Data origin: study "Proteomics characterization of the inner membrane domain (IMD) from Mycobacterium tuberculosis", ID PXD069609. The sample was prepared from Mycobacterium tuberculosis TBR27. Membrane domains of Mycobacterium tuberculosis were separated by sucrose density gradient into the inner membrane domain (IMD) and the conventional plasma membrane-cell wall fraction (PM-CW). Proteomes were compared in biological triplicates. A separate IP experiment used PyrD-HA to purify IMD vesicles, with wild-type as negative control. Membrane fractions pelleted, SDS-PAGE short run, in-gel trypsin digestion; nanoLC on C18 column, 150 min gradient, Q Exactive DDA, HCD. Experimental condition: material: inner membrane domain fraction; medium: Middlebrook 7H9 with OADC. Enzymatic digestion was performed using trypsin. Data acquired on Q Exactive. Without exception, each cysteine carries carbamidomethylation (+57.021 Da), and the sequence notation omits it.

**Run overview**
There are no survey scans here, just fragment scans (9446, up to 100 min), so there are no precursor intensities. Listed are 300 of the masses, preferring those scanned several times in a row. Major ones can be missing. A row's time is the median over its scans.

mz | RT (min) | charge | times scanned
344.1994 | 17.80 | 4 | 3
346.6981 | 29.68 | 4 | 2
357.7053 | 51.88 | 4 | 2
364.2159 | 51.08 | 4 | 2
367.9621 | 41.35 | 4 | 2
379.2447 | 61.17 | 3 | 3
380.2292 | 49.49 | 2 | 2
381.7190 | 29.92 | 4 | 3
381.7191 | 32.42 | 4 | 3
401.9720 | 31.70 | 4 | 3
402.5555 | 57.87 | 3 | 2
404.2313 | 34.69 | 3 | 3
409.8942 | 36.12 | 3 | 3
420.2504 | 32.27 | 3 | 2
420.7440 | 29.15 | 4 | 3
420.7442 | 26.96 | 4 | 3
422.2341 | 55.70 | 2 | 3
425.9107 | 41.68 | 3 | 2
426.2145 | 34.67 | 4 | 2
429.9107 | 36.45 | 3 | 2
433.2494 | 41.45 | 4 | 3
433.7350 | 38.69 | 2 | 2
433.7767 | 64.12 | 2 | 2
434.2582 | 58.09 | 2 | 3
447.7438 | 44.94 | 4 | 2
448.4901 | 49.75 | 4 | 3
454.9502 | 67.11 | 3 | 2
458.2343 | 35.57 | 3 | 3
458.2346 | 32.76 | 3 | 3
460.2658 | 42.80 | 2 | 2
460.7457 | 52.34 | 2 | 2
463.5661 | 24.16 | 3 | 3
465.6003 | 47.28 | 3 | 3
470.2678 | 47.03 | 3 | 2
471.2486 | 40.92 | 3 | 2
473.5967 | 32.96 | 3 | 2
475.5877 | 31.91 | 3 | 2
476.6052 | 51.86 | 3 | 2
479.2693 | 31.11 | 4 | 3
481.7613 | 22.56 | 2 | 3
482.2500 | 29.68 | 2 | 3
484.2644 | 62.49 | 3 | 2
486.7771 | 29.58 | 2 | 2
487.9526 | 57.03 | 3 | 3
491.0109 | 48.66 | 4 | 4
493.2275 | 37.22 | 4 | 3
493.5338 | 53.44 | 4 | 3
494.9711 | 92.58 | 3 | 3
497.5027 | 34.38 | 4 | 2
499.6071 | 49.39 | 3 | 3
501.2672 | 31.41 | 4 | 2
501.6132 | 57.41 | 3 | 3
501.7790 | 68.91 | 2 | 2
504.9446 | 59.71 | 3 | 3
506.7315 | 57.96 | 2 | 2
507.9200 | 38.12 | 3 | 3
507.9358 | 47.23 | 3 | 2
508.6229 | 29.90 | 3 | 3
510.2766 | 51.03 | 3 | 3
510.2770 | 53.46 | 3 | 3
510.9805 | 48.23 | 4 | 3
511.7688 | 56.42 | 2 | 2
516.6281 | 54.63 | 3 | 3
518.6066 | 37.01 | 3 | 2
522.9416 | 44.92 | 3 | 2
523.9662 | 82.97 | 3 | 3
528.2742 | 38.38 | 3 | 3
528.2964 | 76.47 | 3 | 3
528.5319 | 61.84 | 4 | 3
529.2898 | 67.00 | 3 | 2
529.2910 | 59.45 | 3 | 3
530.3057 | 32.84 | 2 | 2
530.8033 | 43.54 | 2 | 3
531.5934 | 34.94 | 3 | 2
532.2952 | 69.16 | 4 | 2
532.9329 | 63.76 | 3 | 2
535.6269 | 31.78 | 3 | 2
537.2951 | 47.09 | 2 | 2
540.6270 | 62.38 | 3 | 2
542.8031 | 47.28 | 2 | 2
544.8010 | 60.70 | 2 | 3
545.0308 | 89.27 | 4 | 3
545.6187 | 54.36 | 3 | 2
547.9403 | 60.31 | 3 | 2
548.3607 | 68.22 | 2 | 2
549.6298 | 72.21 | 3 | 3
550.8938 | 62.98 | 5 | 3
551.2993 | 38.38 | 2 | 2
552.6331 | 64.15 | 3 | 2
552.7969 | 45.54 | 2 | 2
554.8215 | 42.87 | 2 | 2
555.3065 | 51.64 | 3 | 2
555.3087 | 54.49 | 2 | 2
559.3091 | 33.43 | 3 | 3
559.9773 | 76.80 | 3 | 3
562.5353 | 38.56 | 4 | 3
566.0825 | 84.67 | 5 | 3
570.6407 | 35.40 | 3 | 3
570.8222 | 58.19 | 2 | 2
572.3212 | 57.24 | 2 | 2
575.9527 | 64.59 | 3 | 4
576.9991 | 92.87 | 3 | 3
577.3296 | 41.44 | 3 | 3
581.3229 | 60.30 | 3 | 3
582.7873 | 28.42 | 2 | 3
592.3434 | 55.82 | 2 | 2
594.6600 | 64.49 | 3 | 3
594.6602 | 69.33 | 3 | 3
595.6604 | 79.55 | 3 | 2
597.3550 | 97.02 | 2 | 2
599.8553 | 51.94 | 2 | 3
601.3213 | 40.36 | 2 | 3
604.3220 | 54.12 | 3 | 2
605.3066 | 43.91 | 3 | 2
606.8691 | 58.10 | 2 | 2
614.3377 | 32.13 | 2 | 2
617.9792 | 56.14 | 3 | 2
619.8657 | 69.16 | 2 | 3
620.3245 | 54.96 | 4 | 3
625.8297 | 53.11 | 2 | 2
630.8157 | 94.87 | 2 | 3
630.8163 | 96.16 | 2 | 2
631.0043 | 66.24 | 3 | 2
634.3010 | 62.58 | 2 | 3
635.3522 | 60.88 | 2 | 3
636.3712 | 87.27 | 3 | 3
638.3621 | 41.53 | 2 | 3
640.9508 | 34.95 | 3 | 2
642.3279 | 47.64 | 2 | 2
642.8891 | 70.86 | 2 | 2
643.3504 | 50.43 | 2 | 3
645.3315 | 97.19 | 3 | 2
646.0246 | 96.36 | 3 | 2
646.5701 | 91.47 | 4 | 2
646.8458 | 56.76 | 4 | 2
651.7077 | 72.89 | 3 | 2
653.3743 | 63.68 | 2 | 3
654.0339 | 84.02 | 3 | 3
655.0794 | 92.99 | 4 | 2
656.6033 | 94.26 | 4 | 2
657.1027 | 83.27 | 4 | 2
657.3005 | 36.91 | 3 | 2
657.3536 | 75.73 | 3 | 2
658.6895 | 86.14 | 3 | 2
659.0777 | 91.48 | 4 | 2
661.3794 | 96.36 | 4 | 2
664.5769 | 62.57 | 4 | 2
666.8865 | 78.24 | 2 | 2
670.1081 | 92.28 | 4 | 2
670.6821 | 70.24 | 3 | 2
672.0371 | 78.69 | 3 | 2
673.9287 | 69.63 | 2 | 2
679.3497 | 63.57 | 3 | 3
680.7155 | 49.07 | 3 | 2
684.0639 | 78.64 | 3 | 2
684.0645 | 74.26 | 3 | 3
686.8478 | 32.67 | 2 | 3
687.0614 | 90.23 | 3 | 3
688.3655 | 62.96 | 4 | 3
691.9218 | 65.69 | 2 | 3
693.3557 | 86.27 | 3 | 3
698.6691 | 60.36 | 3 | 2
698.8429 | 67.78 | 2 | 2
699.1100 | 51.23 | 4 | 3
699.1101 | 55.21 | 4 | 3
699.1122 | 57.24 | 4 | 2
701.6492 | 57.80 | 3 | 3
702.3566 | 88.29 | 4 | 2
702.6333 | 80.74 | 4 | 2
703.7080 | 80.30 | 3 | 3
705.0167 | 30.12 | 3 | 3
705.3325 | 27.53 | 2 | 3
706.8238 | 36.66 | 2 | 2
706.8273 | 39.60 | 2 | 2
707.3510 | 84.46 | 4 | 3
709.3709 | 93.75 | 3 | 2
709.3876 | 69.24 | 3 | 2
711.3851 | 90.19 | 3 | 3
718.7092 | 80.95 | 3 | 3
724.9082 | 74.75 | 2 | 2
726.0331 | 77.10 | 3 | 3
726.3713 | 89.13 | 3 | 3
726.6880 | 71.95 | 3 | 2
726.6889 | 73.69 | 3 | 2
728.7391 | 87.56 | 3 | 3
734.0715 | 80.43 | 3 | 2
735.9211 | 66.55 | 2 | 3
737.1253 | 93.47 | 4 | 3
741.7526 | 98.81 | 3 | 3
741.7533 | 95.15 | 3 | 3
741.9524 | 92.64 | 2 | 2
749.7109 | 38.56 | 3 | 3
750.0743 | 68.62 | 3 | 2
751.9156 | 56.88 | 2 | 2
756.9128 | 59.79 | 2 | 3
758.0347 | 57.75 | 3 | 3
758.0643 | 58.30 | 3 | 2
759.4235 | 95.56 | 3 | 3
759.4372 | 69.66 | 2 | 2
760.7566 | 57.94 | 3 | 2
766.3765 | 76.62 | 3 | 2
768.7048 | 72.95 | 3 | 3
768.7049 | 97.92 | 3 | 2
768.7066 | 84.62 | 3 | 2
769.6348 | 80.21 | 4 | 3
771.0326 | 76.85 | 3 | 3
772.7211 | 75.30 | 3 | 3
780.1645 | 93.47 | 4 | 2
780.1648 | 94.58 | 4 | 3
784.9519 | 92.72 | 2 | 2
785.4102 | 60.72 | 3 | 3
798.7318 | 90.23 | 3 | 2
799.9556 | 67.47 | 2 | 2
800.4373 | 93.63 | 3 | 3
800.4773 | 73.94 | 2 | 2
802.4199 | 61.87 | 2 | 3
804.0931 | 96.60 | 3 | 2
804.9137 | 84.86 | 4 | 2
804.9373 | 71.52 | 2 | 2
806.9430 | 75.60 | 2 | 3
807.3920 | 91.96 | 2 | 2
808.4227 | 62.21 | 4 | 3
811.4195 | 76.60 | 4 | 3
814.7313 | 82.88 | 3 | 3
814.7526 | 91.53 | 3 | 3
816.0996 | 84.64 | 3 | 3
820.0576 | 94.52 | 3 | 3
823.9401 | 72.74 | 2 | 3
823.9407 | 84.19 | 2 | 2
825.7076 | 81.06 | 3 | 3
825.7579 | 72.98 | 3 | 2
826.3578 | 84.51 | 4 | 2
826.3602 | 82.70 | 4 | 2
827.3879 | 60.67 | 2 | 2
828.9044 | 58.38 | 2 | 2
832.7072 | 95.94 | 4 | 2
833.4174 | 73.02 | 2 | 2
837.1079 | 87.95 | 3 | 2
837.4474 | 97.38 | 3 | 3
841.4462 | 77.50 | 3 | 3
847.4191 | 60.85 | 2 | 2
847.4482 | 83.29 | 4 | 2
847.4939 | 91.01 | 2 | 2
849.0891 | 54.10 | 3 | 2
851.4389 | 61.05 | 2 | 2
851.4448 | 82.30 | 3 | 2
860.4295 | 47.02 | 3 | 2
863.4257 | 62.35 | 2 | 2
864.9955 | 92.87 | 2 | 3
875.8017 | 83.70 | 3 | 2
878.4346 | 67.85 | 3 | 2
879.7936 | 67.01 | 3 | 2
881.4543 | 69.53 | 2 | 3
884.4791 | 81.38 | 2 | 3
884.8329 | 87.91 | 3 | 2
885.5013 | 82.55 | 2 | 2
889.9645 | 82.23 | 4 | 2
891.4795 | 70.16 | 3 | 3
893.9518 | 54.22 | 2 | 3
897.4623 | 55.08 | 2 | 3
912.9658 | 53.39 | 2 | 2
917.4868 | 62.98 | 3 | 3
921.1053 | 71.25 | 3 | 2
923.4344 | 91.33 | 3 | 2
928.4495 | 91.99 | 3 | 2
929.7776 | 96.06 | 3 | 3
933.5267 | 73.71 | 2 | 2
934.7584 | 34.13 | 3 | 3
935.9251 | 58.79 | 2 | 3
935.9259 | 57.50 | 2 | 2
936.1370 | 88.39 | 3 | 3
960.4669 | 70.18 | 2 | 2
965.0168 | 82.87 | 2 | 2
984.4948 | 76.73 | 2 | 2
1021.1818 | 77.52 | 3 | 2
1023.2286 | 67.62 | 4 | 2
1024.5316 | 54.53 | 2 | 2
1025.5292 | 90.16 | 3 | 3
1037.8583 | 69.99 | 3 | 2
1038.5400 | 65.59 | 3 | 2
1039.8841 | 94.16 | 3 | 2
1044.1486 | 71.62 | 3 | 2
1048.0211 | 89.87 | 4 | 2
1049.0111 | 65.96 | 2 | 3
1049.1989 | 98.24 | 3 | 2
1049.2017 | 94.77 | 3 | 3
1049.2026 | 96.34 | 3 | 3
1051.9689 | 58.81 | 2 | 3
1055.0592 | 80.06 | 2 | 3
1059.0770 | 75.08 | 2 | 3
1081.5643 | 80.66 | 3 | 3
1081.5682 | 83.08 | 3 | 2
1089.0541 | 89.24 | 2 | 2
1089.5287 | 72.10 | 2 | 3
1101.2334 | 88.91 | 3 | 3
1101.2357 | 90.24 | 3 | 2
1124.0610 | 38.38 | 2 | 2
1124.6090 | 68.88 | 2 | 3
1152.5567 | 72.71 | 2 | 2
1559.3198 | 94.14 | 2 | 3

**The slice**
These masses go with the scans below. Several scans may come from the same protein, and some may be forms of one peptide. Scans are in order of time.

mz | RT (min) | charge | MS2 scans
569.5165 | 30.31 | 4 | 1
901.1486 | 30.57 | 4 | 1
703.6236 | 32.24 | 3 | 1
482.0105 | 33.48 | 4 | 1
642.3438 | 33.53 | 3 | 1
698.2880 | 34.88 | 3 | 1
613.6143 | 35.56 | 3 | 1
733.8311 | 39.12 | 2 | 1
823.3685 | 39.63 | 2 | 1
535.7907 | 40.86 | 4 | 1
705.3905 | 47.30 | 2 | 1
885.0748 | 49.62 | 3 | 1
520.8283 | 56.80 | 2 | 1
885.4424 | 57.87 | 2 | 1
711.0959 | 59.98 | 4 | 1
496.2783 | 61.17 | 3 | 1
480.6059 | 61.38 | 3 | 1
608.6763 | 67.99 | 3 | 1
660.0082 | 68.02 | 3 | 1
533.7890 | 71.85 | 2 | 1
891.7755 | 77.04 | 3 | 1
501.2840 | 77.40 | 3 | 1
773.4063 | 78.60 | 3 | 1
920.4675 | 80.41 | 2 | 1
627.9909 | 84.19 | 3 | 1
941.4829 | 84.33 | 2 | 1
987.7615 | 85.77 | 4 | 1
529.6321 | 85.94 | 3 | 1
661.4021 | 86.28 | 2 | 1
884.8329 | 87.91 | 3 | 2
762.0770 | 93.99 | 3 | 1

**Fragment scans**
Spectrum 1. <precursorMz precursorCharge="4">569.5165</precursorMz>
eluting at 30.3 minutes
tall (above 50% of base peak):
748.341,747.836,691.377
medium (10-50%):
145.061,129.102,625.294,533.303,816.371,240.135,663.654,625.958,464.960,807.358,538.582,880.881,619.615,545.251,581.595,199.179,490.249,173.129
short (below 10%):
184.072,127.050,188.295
Suggested sequence: GSGSIIEHPCEECKGTGVTTR
Posterior probability: 90%
From: Chaperone protein DnaJ 1 (dnaJ1, P9WNV9)
Assignments:
748.34 y13 2+ iso1
747.84 y13 2+
691.38 y7
145.06 b2
625.29 y16 3+
533.30 y5
816.37 y14 2+
807.36 y14-H2O 2+
880.88 y15 2+
581.60 b16 3+
490.25 y9 2+
184.07 b3-H2O
127.05 b2-H2O

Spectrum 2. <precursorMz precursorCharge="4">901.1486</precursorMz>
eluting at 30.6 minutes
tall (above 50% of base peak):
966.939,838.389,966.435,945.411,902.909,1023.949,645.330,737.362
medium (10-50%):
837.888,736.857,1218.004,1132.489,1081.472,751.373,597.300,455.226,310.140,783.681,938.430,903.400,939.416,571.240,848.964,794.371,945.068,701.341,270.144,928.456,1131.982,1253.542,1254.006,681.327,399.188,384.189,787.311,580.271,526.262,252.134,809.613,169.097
Suggested sequence: TAPATNAAAPTEAGDTDDGAESDASTERPADTSNPAR
Posterior probability: 90%
From: Membrane protein insertase YidC (yidC, P9WIT5)
Assignments:
966.94 y19 2+ iso1
838.39 y16 2+ iso1
966.44 y19 2+
945.41 y28 3+ iso1
1023.95 y20 2+
645.33 y6
737.36 y14 2+ iso1
837.89 y16 2+
736.86 y14 2+
1218.00 y24 2+
1132.49 y22 2+ iso1
1081.47 y21 2+
751.37 b9-H2O
455.23 int PATNA
571.24 int PTEAGD
794.37 y15 2+
945.07 y28 3+
701.34 y13 2+
270.14 b3
928.46 y9
1131.98 y22 2+
1253.54 y25 2+
681.33 b8-NH3
399.19 int APTE
384.19 int PATN
526.26 int PATNAA
252.13 b3-H2O
169.10 int AP

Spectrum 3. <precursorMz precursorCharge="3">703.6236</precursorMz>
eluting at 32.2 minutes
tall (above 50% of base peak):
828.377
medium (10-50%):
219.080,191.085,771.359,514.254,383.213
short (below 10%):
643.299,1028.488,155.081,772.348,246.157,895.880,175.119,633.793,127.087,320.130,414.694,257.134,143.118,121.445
Suggested sequence: M(+15.99)ATGEESDDESLGGAEMHAR
Posterior probability: 99%
From: Probable biotin-dependent acyl-coenzyme A carboxylase beta2 subunit (accD2, O86318)
Assignments:
828.38 y8
219.08 b2
191.09 a2
771.36 y7
514.25 y4
383.21 y3
643.30 y5
1028.49 y10
155.08 b2-CH4SO
246.16 y2
175.12 y1
320.13 b3
414.69 y8 2+

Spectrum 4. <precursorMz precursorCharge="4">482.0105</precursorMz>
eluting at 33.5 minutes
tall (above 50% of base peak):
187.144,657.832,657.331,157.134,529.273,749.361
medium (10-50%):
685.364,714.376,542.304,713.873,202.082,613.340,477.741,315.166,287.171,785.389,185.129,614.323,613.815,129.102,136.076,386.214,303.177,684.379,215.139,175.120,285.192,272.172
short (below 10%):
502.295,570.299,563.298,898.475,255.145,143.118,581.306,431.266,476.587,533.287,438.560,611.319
Suggested sequence: ALSGGLISSGKPGRDPEAGR
Posterior probability: 99%
From: Lipase LIPE (lipE, A0A655BGQ6)
Assignments:
657.83 y13 2+ iso1
657.33 y13 2+
157.13 a2
529.27 y5
714.38 y14 2+ iso1
713.87 y14 2+
202.08 int SGG
477.74 y9 2+
315.17 int LSGG
185.13 b2
614.32 y12 2+ iso1
613.82 y12 2+
303.18 y3
175.12 y1
570.30 y11 2+
438.56 y13 3+

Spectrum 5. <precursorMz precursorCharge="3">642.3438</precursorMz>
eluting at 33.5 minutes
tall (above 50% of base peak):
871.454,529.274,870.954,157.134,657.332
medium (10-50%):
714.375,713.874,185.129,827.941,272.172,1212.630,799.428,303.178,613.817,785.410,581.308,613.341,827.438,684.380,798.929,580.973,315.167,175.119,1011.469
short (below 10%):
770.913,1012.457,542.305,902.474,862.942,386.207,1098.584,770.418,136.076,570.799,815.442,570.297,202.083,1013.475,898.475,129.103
The same neutral mass as scan 4, at another charge and at about the same time. Shared peaks include that scan's b2, y1, y3, y5, y11 2+, y12 2+, y13 2+ and y14 2+.
Suggested sequence: ALSGGLISSGKPGRDPEAGR
Posterior probability: 99%
From: Lipase LIPE (lipE, A0A655BGQ6)
Assignments:
871.45 y18 2+ iso1
529.27 y5
870.95 y18 2+
157.13 a2
657.33 y13 2+
714.38 y14 2+ iso1
713.87 y14 2+
185.13 b2
827.94 y17 2+ iso1
799.43 y16 2+ iso1
303.18 y3
613.82 y12 2+
581.31 y18 3+ iso1
827.44 y17 2+
798.93 y16 2+
580.97 y18 3+
315.17 int LSGG
175.12 y1
770.91 y15 2+ iso1
386.21 b5
770.42 y15 2+
570.80 y11 2+ iso1
570.30 y11 2+
202.08 int SGG

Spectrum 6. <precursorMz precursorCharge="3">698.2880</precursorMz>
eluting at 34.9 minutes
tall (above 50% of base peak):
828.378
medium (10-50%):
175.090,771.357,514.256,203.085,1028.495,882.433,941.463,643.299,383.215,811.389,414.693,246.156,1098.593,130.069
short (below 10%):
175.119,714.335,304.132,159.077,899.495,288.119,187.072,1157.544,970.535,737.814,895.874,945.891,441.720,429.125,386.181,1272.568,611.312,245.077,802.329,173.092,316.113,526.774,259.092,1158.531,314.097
Relative to scan 3, the neutral mass is about 16.01 Da lighter. Recurring here: that scan's y2, y3, y4, y5, y7, y8, y8 2+ and y10.
Suggested sequence: MATGEESDDESLGGAEMHAR
Posterior probability: 99%
From: Probable biotin-dependent acyl-coenzyme A carboxylase beta2 subunit (accD2, O86318)
Assignments:
828.38 y8
175.09 a2
771.36 y7
514.26 y4
203.09 b2
1028.50 y10
941.46 y9
643.30 y5
383.22 y3
414.69 y8 2+
246.16 y2
175.12 y1
714.34 y6
304.13 b3
159.08 int TG
288.12 int TGE
187.07 int GE
1157.54 y11
737.81 y14 2+
945.89 y18 2+
386.18 y7 2+
1272.57 y12
245.08 int DE
802.33 y15 2+
173.09 int AT
316.11 int GEE
259.09 int EE
1158.53 y11 iso1

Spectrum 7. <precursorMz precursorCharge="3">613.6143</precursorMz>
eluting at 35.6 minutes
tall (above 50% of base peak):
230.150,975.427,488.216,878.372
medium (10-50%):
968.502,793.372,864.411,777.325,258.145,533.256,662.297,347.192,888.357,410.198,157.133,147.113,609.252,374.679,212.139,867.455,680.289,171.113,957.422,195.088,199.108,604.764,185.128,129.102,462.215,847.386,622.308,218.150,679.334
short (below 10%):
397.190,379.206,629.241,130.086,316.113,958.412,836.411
Suggested sequence: AIGHGWGNAPTDEADAEK
Posterior probability: 99%
From: Lipase LIPE (lipE, A0A655BGQ6)
Assignments:
975.43 y9
488.22 y9 2+
878.37 y8
793.37 b8
864.41 b9
777.33 y7
258.15 y2-H2O
533.26 y5
662.30 y6
347.19 y3
157.13 a2
147.11 y1
171.11 int IG
957.42 y9-H2O
195.09 int GH
199.11 int PT
185.13 b2
129.10 y1-H2O
462.22 y4
847.39 b9-NH3
622.31 b6
679.33 b7
397.19 b8 2+
379.21 b4
629.24 int PTDEAD
130.09 y1-NH3
316.11 int DEA
958.41 y9-H2O iso1
836.41 a9

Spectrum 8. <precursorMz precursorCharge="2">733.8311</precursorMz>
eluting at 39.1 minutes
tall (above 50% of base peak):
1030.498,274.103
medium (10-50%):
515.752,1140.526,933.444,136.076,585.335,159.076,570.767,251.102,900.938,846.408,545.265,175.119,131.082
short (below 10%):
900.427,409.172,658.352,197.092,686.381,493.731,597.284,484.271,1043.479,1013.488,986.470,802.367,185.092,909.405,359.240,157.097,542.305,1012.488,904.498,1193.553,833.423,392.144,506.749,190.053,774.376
Suggested sequence: SADYPSCTPEALR
Posterior probability: 99%
From: Probable 1,4-alpha-glucan branching enzyme Rv3031 (Rv3031, P9WQ27)
Assignments:
1030.50 y9
274.10 b3
515.75 y9 2+
933.44 y8
136.08 imm Y
585.34 y5
159.08 b2
846.41 y7
175.12 y1
131.08 a2
686.38 y6
597.28 y10 2+
185.09 int PS
359.24 y3
157.10 int PS-CO
1012.49 y9-H2O
1193.55 y10
506.75 y9-H2O 2+

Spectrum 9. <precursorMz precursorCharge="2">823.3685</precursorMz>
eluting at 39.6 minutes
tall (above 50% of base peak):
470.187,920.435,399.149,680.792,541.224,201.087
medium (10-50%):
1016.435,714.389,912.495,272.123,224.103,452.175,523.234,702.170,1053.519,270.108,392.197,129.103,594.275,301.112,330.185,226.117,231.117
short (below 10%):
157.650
Suggested sequence: (-17.03)-QSAEAAANPQTAMMNK
Posterior probability: 99%
From: Membrane protein insertase YidC (yidC, P9WIT5)
Assignments:
470.19 b5
920.44 y8
399.15 b4
541.22 b6
201.09 int AE
272.12 int AEA
452.18 b5-H2O
523.23 y4
270.11 b3
392.20 y3
129.10 y1-H2O
594.28 y5
226.12 int PQ

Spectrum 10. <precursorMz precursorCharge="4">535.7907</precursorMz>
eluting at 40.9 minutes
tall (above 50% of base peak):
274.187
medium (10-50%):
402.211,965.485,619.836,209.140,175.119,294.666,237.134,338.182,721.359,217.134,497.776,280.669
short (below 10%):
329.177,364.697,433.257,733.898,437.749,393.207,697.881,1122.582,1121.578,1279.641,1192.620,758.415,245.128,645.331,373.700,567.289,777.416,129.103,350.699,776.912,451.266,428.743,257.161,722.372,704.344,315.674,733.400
Suggested sequence: HVLTHSAGVPFPTGPRPDVR
Posterior probability: 99%
From: Lipase LIPE (lipE, A0A655BGQ6)
Assignments:
274.19 y2
402.21 b8 2+
619.84 y11 2+
209.14 a2
175.12 y1
294.67 b5 2+
237.13 b2
338.18 b6 2+
217.13 b4-H2O 2+
497.78 y9 2+
329.18 b6-H2O 2+
364.70 b7-H2O 2+
433.26 b4-H2O
393.21 b8-H2O 2+
697.88 y13 2+
245.13 int PF
373.70 b7 2+
777.42 y15 2+ iso1
776.91 y15 2+
451.27 b4
257.16 y2-NH3
733.40 y14 2+

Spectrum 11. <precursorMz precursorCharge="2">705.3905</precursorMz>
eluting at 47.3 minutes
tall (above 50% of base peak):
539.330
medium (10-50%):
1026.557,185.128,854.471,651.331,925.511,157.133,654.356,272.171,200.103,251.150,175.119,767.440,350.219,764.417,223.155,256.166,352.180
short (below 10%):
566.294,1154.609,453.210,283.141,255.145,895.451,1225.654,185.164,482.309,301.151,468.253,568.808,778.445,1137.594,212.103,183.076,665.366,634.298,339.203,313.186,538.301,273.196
Suggested sequence: ALAQTASLDGPLPR
Posterior probability: 99%
From: Probable 1,4-alpha-glucan branching enzyme Rv3031 (Rv3031, P9WQ27)
Assignments:
539.33 y5
1026.56 y10
185.13 b2
854.47 y8
925.51 y9
157.13 a2
654.36 y6
272.17 y2
200.10 int AQ
175.12 y1
767.44 y7
256.17 b3
1154.61 y11
283.14 int AQT-H2O
255.15 y2-NH3
1225.65 y12
482.31 y4
301.15 int AQT
568.81 y11-H2O 2+
1137.59 y11-NH3
313.19 int LAQ
538.30 b6-H2O

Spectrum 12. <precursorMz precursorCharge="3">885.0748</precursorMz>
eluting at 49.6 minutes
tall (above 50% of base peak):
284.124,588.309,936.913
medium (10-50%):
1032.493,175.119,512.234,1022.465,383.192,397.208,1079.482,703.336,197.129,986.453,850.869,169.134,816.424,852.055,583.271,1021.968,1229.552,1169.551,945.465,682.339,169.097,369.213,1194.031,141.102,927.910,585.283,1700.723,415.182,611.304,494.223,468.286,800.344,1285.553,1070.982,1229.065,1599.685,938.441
Suggested sequence: VPADLDAVTATGEEDHSEIDGAAVDR
Posterior probability: 99%
From: Lipase LIPE (lipE, A0A655BGQ6)
Assignments:
284.12 int PAD
588.31 y6
936.91 y18 2+
1032.49 y10
175.12 y1
512.23 int PADLD
1022.47 y20 2+ iso1
383.19 b4
397.21 int PADL
1079.48 y21 2+
703.34 y7
197.13 b2
986.45 y19 2+
850.87 y16 2+
169.13 a2
816.42 y8
852.06 y25 3+
583.27 int PADLDA
1021.97 y20 2+
1229.55 y24 2+ iso1
1169.55 y11
945.47 y9
682.34 b7
169.10 int PA
141.10 int PA-CO
927.91 y18-H2O 2+
585.28 y11 2+
1700.72 y16
415.18 int ADLD
611.30 b6
800.34 y15 2+
1229.07 y24 2+
1599.69 y15

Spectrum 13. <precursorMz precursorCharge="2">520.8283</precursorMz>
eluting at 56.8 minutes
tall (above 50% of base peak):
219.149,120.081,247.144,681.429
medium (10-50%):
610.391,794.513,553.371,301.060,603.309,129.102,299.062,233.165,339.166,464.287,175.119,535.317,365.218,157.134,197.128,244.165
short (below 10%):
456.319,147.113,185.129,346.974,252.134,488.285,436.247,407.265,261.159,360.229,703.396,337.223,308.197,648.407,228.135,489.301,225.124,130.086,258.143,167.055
Suggested sequence: VFLAGPPLVK
Posterior probability: 99%
From: Probable biotin-dependent acyl-coenzyme A carboxylase beta2 subunit (accD2, O86318)
Assignments:
219.15 a2
120.08 imm F
247.14 b2
681.43 y7
610.39 y6
794.51 y8
553.37 y5
129.10 y1-H2O
233.17 int FL-CO
365.22 int GPPL
157.13 int LA-CO
456.32 y4
147.11 y1
185.13 int LA
252.13 int GPP
488.29 b5
407.27 int PPLV
261.16 int FL
360.23 b3
308.20 int PPL
130.09 y1-NH3

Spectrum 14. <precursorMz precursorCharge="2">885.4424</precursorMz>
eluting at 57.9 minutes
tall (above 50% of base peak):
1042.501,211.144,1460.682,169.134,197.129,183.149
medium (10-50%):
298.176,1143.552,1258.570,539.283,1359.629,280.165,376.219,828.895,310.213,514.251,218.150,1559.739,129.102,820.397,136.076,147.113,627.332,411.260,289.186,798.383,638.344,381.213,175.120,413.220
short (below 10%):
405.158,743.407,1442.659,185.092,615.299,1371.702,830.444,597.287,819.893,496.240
Suggested sequence: IPVTTDTPFCVYSAAK
Posterior probability: 99%
From: Lipase LIPE (lipE, A0A655BGQ6)
Assignments:
1042.50 y9
211.14 b2
1460.68 y13
169.13 int PV-CO
197.13 int PV
183.15 a2
298.18 int PVT
1143.55 y10
1258.57 y11
539.28 y5
1359.63 y12
280.17 int PVT-H2O
376.22 y4
828.90 y15 2+
310.21 b3
514.25 int PVTTD
218.15 y2
1559.74 y14
129.10 y1-H2O
820.40 y15-NH3 2+
136.08 imm Y
147.11 y1
627.33 b6
411.26 b4
289.19 y3
798.38 y7
638.34 y6
405.16 int PFC
1442.66 y13-H2O
615.30 int PVTTDT
819.89 y15-H2O 2+

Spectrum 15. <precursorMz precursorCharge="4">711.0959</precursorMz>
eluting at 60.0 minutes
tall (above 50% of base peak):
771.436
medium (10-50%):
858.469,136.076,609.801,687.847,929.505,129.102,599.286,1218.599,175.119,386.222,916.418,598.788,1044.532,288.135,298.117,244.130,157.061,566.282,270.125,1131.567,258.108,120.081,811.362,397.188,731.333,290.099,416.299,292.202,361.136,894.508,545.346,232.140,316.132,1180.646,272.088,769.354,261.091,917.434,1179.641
Suggested sequence: EWVEKDFYQELGVSSDASPEEIKR
Posterior probability: 90%
From: Chaperone protein DnaJ 1 (dnaJ1, P9WNV9)
Assignments:
771.44 y6
858.47 y7
136.08 imm Y
609.80 y11 2+
687.85 y13 2+
929.51 y8
1218.60 y11
175.12 y1
386.22 y6 2+
916.42 b7-H2O
1044.53 y9
288.14 a2
298.12 b2-H2O
244.13 int KD
566.28 y10 2+
1131.57 y10
258.11 int QE
120.08 imm F
397.19 b3-H2O
290.10 int SSD
416.30 y3
361.14 int SSDA
545.35 y4
316.13 b2
272.09 int SSD-H2O
769.35 b6-H2O
917.43 b7-H2O iso1

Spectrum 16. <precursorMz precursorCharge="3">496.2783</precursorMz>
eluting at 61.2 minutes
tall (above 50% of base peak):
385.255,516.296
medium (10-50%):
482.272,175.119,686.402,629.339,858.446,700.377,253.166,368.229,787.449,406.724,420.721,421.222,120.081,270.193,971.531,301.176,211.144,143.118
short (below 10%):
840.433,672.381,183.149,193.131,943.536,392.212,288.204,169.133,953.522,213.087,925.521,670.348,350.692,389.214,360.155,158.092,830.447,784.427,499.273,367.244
Suggested sequence: LRPDFATGLMPLR
Posterior probability: 99%
From: Lipase LIPE (lipE, A0A655BGQ6)
Assignments:
385.26 y3
516.30 y4
482.27 b4
175.12 y1
686.40 y6
629.34 b5
858.45 b8
700.38 b6
253.17 b2-NH3
368.23 y3-NH3
787.45 y7
420.72 b8-H2O 2+
421.22 b8-H2O 2+ iso1
120.08 imm F
270.19 b2
971.53 b9
211.14 int PL
840.43 b8-H2O
672.38 a6
183.15 int PL-CO
193.13 y3 2+
943.54 a9
392.21 b7-H2O 2+
288.20 y2
953.52 b9-H2O
213.09 int PD
350.69 b6 2+
360.16 int PDF
158.09 y1-NH3
830.45 a8
499.27 y4-NH3
367.24 b3

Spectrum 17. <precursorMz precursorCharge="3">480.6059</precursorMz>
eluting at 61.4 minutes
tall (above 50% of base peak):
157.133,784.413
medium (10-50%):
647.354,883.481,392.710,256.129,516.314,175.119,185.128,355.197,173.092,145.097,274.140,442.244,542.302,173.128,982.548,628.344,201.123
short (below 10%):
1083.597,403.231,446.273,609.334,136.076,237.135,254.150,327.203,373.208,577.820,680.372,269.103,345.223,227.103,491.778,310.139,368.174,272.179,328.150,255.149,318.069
Suggested sequence: AITATVVHMLVER
Posterior probability: 99%
From: Lipase LIPE (lipE, A0A655BGQ6)
Assignments:
157.13 a2
784.41 y6
647.35 y5
883.48 y7
392.71 y6 2+
256.13 int TAT-H2O
516.31 y4
175.12 y1
185.13 b2
173.09 int TA
145.10 int TA-CO
274.14 int TAT
442.24 y7 2+
542.30 y9 2+
173.13 int TV-CO
982.55 y8
628.34 y11 2+
201.12 int TV
1083.60 y9
403.23 y3
237.14 int VH
373.21 int TATV
577.82 y10 2+
269.10 int HM
491.78 y8 2+
368.17 int VHM
Probable co-eluting peptide: WLPETMAYTAVR/3 at m/z 479.91, with y3 345.22, y4 446.27, y5 609.33, y6 680.37

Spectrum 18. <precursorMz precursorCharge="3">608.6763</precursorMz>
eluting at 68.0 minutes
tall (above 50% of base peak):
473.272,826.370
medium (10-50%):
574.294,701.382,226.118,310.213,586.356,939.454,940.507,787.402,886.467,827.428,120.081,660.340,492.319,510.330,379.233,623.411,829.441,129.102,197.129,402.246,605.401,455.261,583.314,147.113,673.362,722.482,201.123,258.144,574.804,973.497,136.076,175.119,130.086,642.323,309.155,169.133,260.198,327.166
Suggested sequence: LPVISLVESGGADLPTQK
Posterior probability: 99%
From: Probable biotin-dependent acyl-coenzyme A carboxylase beta2 subunit (accD2, O86318)
Assignments:
473.27 y4
701.38 y6
310.21 b3
586.36 y5
886.47 y9
492.32 b5-H2O
510.33 b5
623.41 b6
829.44 y8
129.10 y1-H2O
197.13 int PV
605.40 b6-H2O
455.26 y4-H2O
147.11 y1
722.48 b7
201.12 int IS
258.14 y2-NH3
973.50 y10
130.09 y1-NH3
309.16 int PTQ-H2O
169.13 int PV-CO
327.17 int PTQ

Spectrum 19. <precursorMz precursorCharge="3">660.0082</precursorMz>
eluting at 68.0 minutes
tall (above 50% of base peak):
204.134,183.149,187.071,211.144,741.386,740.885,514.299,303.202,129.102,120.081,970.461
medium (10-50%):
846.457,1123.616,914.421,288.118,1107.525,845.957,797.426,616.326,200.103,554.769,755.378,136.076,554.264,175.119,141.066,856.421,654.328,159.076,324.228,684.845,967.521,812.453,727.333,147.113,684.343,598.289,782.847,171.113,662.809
Suggested sequence: ADTPLLFLHNTTGYMVGK
Posterior probability: 99%
From: Probable biotin-dependent acyl-coenzyme A carboxylase beta2 subunit (accD2, O86318)
Assignments:
204.13 y2
183.15 int PL-CO
187.07 b2
211.14 int PL
741.39 y13 2+ iso1
740.89 y13 2+
303.20 y3
129.10 y1-H2O
120.08 imm F
970.46 y9
846.46 y15 2+ iso1
288.12 b3
1107.53 y10
845.96 y15 2+
797.43 y14 2+
554.77 y10 2+ iso1
755.38 y7
136.08 imm Y
554.26 y10 2+
856.42 y8
654.33 y6
159.08 a2
324.23 int PLL
684.85 y12 2+ iso1
147.11 y1
684.34 y12 2+

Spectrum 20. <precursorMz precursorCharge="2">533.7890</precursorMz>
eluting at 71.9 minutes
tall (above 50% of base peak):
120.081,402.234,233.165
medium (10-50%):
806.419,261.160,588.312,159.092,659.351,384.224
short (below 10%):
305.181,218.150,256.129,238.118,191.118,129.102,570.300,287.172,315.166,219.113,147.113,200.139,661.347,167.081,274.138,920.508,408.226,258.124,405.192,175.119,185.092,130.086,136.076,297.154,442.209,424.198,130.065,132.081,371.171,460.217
Suggested sequence: FLFAWPSAK
Posterior probability: 99%
From: Probable biotin-dependent acyl-coenzyme A carboxylase beta2 subunit (accD2, O86318)
Assignments:
120.08 imm F
402.23 y4
233.17 a2
806.42 y7
261.16 b2
588.31 y5
159.09 imm W
659.35 y6
384.22 y4-H2O
305.18 y3
218.15 y2
256.13 int PSA
238.12 int PSA-H2O
191.12 int FA-CO
129.10 y1-H2O
570.30 y5-H2O
287.17 y3-H2O
219.11 int FA
147.11 y1
200.14 y2-H2O
167.08 int PS-H2O
408.23 b3
258.12 int AW
405.19 int FAW
185.09 int PS
130.09 y1-NH3
442.21 int AWPS
371.17 int WPS

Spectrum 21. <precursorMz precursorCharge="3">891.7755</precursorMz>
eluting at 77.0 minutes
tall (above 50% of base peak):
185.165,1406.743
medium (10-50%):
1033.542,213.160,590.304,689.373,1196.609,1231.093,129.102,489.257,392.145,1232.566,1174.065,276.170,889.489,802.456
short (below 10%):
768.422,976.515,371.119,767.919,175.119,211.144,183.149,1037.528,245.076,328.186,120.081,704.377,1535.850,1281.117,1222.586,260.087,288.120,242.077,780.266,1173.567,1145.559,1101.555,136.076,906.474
Suggested sequence: IVDGSEFDEFKPLYGSSLVTGWAR
Posterior probability: 99%
From: Probable biotin-dependent acyl-coenzyme A carboxylase beta2 subunit (accD2, O86318)
Assignments:
185.17 a2
1406.74 y13
1033.54 y10
213.16 b2
590.30 y5
689.37 y6
1196.61 y11
1231.09 y22 2+
489.26 y4
392.15 int EFD
1174.07 y21 2+ iso1
276.17 int FK
889.49 y8
802.46 y7
768.42 y14 2+ iso1
976.52 y9
767.92 y14 2+
175.12 y1
211.14 int PL
183.15 int PL-CO
245.08 int DE
328.19 b3
120.08 imm F
260.09 int DGS
242.08 int DGS-H2O
1173.57 y21 2+
1101.56 y19 2+
136.08 imm Y

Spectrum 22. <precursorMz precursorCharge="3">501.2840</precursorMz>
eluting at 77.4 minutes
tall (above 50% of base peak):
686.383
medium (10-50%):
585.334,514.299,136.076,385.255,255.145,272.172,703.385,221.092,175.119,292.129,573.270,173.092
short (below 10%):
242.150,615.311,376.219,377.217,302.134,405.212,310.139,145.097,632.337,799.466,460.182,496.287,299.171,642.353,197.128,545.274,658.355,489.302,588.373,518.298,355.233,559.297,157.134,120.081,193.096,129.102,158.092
Suggested sequence: YGALLNAITAEIPR
Posterior probability: 99%
From: Lipase LIPE (lipE, A0A655BGQ6)
Assignments:
686.38 y6
585.33 y5
514.30 y4
136.08 imm Y
385.26 y3
255.15 y2-NH3
272.17 y2
703.39 b7
221.09 b2
175.12 y1
292.13 b3
173.09 int TA
242.15 int GAL
615.31 b6-NH3
377.22 a4
302.13 int TAE
405.21 b4
145.10 int TA-CO
632.34 b6
799.47 y7
496.29 y4-H2O
299.17 int LNA
518.30 b5
355.23 int GALL
193.10 a2
158.09 y1-NH3

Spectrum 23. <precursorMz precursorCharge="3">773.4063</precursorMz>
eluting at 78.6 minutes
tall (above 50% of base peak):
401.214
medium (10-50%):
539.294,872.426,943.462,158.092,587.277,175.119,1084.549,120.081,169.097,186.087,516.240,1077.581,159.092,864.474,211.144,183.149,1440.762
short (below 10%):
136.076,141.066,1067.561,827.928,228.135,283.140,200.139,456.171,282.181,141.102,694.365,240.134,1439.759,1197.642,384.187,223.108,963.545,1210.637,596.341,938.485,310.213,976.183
Suggested sequence: NAPAAFGHLGLVNIAVWADPER
Posterior probability: 90%
From: Lipase LIPE (lipE, A0A655BGQ6)
Assignments:
401.21 y3
872.43 y7
943.46 y8
158.09 a2
587.28 y5
175.12 y1
120.08 imm F
169.10 int AP
186.09 b2
516.24 y4
159.09 imm W
1440.76 y13 iso1
228.14 int NI
283.14 b3
200.14 int NI-CO
141.10 int AP-CO
240.13 int APA
1439.76 y13
384.19 y3-NH3

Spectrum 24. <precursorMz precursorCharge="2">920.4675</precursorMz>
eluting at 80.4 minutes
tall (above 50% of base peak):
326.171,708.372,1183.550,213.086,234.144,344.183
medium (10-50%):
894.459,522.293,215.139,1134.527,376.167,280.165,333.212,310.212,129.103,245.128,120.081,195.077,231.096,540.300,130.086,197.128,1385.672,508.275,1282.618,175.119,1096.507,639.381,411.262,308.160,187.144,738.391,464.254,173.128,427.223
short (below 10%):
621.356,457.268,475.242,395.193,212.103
Suggested sequence: ETLLTVSSDWPFMVSK
Posterior probability: 99%
From: Probable 1,4-alpha-glucan branching enzyme Rv3031 (Rv3031, P9WQ27)
Assignments:
326.17 b3-H2O
708.37 y6
1183.55 y10
213.09 b2-H2O
234.14 y2
344.18 b3
894.46 y7
215.14 int TL
376.17 int PFM
333.21 y3
129.10 y1-H2O
245.13 int PF
120.08 imm F
231.10 b2
540.30 b5-H2O
130.09 y1-NH3
197.13 int TL-H2O
1282.62 y11
1096.51 y9
639.38 b6-H2O
187.14 int TL-CO
464.25 y4
457.27 b4
475.24 int PFMV

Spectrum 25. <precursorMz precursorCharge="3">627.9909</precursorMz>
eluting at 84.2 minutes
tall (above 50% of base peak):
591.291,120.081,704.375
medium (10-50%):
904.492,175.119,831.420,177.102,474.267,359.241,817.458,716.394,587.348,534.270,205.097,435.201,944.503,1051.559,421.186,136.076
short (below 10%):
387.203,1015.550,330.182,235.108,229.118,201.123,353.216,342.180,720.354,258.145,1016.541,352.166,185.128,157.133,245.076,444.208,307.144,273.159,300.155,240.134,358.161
Suggested sequence: ISGLADYFALDELDAIR
Posterior probability: 99%
From: Probable biotin-dependent acyl-coenzyme A carboxylase beta2 subunit (accD2, O86318)
Assignments:
120.08 imm F
175.12 y1
831.42 y7
474.27 y4
359.24 y3
716.39 y6
587.35 y5
944.50 y8
136.08 imm Y
1015.55 y9
229.12 int LD
201.12 b2
353.22 b4-H2O
720.35 b7
258.15 b3
1016.54 y9 iso1
185.13 int LA
157.13 int LA-CO
245.08 int DE
300.16 int LAD
240.13 b3-H2O
358.16 int LDE

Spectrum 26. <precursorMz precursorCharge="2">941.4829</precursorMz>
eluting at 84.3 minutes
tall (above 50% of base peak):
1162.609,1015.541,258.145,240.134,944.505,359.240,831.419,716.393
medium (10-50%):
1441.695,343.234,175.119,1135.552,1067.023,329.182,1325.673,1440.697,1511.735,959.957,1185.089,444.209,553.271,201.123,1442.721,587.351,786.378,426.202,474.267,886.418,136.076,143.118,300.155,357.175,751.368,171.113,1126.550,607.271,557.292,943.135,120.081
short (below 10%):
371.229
Same neutral mass as scan 25, at another charge and at about the same time. Shared peaks include scan 25's y1, y3, y4, y5, y6, y7, y8 and y9.
Suggested sequence: ISGLADYFALDELDAIR
Posterior probability: 99%
From: Probable biotin-dependent acyl-coenzyme A carboxylase beta2 subunit (accD2, O86318)
Assignments:
1162.61 y10
1015.54 y9
258.15 b3
240.13 b3-H2O
944.51 y8
359.24 y3
831.42 y7
716.39 y6
1441.70 y12 iso1
343.23 a4
175.12 y1
329.18 int SGLA
1325.67 y11
1440.70 y12
1511.74 y13
201.12 b2
1442.72 y12 iso2
587.35 y5
474.27 y4
136.08 imm Y
143.12 int GL-CO
300.16 int LAD
357.18 int GLAD
171.11 int GL
557.29 b6
120.08 imm F
371.23 b4

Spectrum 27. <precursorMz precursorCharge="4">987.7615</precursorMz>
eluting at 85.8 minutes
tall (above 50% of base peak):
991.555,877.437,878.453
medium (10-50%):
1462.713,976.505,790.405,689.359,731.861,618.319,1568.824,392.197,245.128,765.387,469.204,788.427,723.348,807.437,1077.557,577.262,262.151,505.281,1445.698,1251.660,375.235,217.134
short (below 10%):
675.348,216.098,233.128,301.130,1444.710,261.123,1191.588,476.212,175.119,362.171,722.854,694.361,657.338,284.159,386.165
Suggested sequence: AIGGTVHEIIPYTNTPFFLSTILPSSNTVSTANELSR
Posterior probability: 90%
From: Lipase LIPE (lipE, A0A655BGQ6)
Assignments:
991.56 b10
877.44 y8
878.45 y8 iso1
1462.71 y14
976.51 y9
790.41 y7
689.36 y6
731.86 y14 2+
618.32 y5
392.20 int PFF
245.13 y2-NH3
765.39 b8
723.35 y14-NH3 2+
1077.56 y10
577.26 int PYTNT
262.15 y2
505.28 int PFFL
1445.70 y14-NH3
1251.66 b12
375.24 y3
216.10 int TN
233.13 int PY-CO
1444.71 y14-H2O
261.12 int PY
1191.59 y11
476.21 int PYTN
175.12 y1
362.17 int PYT
722.85 y14-H2O 2+
386.17 int PSSN

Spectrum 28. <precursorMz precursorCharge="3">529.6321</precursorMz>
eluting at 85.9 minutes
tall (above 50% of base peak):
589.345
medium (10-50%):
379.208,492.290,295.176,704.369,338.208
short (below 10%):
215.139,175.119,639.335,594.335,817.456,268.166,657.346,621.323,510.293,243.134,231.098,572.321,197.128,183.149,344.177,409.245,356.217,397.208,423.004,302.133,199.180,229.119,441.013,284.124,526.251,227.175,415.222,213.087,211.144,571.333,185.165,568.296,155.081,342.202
Suggested sequence: EILATEILDPLGFR
Posterior probability: 99%
From: Lipase LIPE (lipE, A0A655BGQ6)
Assignments:
589.35 y5
379.21 y3
492.29 y4
295.18 y5 2+
704.37 y6
338.21 b3-H2O
215.14 a2
175.12 y1
639.34 b6-H2O
817.46 y7
268.17 int PLG
657.35 b6
510.29 b5-H2O
243.13 b2
231.10 int TE
572.32 y5-NH3
183.15 int PL-CO
344.18 y6-NH3 2+
356.22 b3
302.13 int ATE
199.18 int IL-CO
229.12 int LD
284.12 int ATE-H2O
227.18 int IL
415.22 int LATE
213.09 int DP
211.14 int PL
342.20 int ILD

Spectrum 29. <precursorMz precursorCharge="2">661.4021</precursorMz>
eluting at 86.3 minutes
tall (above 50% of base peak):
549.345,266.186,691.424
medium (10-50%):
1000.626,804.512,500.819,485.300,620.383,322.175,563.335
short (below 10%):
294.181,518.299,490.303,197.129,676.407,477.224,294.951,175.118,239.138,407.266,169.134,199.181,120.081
Suggested sequence: (-17.03)-QLPPVIAAVFRK
Posterior probability: 90%
From: Lipase LIPE (lipE, A0A655BGQ6)
Assignments:
549.35 y4
691.42 y6
1000.63 y9
804.51 y7
500.82 y9 2+
620.38 y5
322.18 b3
294.18 a3
518.30 b5
490.30 a5
197.13 a2
407.27 int LPPV
120.08 imm F

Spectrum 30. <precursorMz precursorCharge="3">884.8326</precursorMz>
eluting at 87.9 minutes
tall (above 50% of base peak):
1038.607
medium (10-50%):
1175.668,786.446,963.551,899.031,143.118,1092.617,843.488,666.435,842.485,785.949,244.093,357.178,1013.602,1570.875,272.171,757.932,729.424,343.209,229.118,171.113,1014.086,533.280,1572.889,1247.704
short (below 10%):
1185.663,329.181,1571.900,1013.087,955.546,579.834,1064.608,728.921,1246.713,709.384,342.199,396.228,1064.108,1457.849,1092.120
Suggested sequence: GLIDAGTVELLGGPLAHPFQPLLAPR
Posterior probability: 99%
From: Probable 1,4-alpha-glucan branching enzyme Rv3031 (Rv3031, P9WQ27)
Assignments:
1038.61 y9
1175.67 y10
786.45 y15 2+ iso1
963.55 y18 2+
899.03 y17 2+
143.12 a2
666.44 y6
842.49 y16 2+
785.95 y15 2+
244.09 int DAG
357.18 int IDAG
1013.60 y19 2+ iso1
1570.88 y15
272.17 y2
729.42 y13 2+ iso1
343.21 y3
229.12 int ID
171.11 b2
1572.89 y15 iso2
1247.70 y11 iso1
329.18 int AGTV
1571.90 y15 iso1
1013.09 y19 2+
1064.61 b11-H2O
728.92 y13 2+
1246.71 y11
709.38 b8-H2O
342.20 int LID
1092.12 y21 2+

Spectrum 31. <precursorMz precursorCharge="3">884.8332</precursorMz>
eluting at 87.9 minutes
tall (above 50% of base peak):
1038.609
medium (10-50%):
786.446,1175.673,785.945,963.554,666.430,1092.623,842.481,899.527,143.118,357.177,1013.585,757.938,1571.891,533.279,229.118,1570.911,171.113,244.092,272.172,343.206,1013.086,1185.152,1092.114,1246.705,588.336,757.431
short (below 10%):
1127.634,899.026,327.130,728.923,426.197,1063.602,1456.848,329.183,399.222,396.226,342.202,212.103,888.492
The same precursor as scan 30 and at about the same time. Recurring here: that scan's y11, y13 2+, y15 2+, y16 2+, y17 2+, y18 2+, y19 2+ and y21 2+.
Suggested sequence: GLIDAGTVELLGGPLAHPFQPLLAPR
Posterior probability: 99%
From: Probable 1,4-alpha-glucan branching enzyme Rv3031 (Rv3031, P9WQ27)
Assignments:
1038.61 y9
786.45 y15 2+ iso1
1175.67 y10
785.95 y15 2+
963.55 y18 2+
666.43 y6
1092.62 y21 2+ iso1
842.48 y16 2+
899.53 y17 2+ iso1
143.12 a2
357.18 int IDAG
1013.59 y19 2+ iso1
757.94 y14 2+ iso1
1571.89 y15 iso1
229.12 int ID
1570.91 y15
171.11 b2
244.09 int DAG
272.17 y2
343.21 y3
1013.09 y19 2+
1185.15 y23 2+
1092.11 y21 2+
1246.71 y11
588.34 y10 2+
757.43 y14 2+
1127.63 y22 2+
899.03 y17 2+
728.92 y13 2+
1063.60 y20 2+
1456.85 y13
329.18 int AGTV
399.22 b4
342.20 int LID
212.10 int GGP

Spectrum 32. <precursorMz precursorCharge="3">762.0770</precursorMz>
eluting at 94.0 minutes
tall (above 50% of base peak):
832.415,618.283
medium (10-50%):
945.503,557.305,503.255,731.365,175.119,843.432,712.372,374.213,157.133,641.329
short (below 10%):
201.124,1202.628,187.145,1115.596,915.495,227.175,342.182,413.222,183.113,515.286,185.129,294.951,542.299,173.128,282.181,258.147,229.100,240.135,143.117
Suggested sequence: LADPMLALSGLSGLITIDEAQR
Posterior probability: 99%
From: Uncharacterized protein Rv2008c (Rv2008c, P9WLM9)
Assignments:
832.42 y7
618.28 y5
945.50 y8
503.26 y4
731.37 y6
175.12 y1
712.37 b7
374.21 y3
157.13 a2
641.33 b6
201.12 int LS
1202.63 y11
1115.60 y10
227.18 int LI
342.18 int PML
413.22 int PMLA
183.11 int LS-H2O
185.13 b2
173.13 int LS-CO
258.15 int LSG
229.10 int PM
240.14 int LSG-H2O

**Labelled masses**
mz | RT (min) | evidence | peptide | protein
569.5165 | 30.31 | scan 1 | GSGSIIEHPCEECKGTGVTTR | dnaJ1
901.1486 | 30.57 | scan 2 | TAPATNAAAPTEAGDTDDGAESDASTERPADTSNPAR | yidC
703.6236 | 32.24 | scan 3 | M(+15.99)ATGEESDDESLGGAEMHAR | accD2
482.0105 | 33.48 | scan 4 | ALSGGLISSGKPGRDPEAGR | lipE
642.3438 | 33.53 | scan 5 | ALSGGLISSGKPGRDPEAGR | lipE
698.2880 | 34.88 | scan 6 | MATGEESDDESLGGAEMHAR | accD2
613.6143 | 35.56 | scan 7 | AIGHGWGNAPTDEADAEK | lipE
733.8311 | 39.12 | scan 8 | SADYPSCTPEALR | Rv3031
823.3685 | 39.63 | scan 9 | (-17.03)-QSAEAAANPQTAMMNK | yidC
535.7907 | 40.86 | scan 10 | HVLTHSAGVPFPTGPRPDVR | lipE
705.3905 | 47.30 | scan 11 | ALAQTASLDGPLPR | Rv3031
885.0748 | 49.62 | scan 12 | VPADLDAVTATGEEDHSEIDGAAVDR | lipE
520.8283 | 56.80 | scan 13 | VFLAGPPLVK | accD2
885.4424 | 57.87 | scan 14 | IPVTTDTPFCVYSAAK | lipE
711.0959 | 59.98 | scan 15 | EWVEKDFYQELGVSSDASPEEIKR | dnaJ1
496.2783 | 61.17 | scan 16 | LRPDFATGLMPLR | lipE
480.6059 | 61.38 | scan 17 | AITATVVHMLVER | lipE
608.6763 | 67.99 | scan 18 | LPVISLVESGGADLPTQK | accD2
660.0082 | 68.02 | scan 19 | ADTPLLFLHNTTGYMVGK | accD2
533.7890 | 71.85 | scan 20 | FLFAWPSAK | accD2
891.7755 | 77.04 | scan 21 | IVDGSEFDEFKPLYGSSLVTGWAR | accD2
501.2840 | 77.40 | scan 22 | YGALLNAITAEIPR | lipE
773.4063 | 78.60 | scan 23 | NAPAAFGHLGLVNIAVWADPER | lipE
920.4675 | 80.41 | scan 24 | ETLLTVSSDWPFMVSK | Rv3031
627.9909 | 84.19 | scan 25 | ISGLADYFALDELDAIR | accD2
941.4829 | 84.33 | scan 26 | ISGLADYFALDELDAIR | accD2
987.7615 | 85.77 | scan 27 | AIGGTVHEIIPYTNTPFFLSTILPSSNTVSTANELSR | lipE
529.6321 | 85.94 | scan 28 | EILATEILDPLGFR | lipE
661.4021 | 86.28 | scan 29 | (-17.03)-QLPPVIAAVFRK | lipE
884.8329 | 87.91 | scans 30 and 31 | GLIDAGTVELLGGPLAHPFQPLLAPR | Rv3031
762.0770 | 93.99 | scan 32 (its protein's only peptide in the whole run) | LADPMLALSGLSGLITIDEAQR | Rv2008c (rests on one peptide)

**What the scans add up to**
- Scans 1 and 15: 2 peptides of Chaperone protein DnaJ 1 (dnaJ1, P9WNV9). These scans cover residues 5-28 and 221-241 of its 395 residues.
- Scans 2 and 9: 2 peptides of Membrane protein insertase YidC (yidC, P9WIT5). These scans cover residues 219-234 and 309-345 of its 366 residues.
- Scans 3, 6, 13, 18, 19, 20, 21, 25 and 26: 7 peptides of Probable biotin-dependent acyl-coenzyme A carboxylase beta2 subunit (accD2, O86318). These scans cover residues 133-150, 204-250, 302-325, 359-376 and 426-434 of its 529 residues.
- Scans 4, 5, 7, 10, 12, 14, 16, 17, 22, 23, 27, 28 and 29: 12 peptides of Lipase LIPE (lipE, A0A655BGQ6). These scans cover residues 10-35, 67-113, 141-160, 210-223, 246-294, 326-338 and 356-411 of its 415 residues.
- Scans 8, 11, 24, 30 and 31: 4 peptides of Probable 1,4-alpha-glucan branching enzyme Rv3031 (Rv3031, P9WQ27). These scans cover residues 109-121, 152-177, 431-444 and 454-469 of its 526 residues.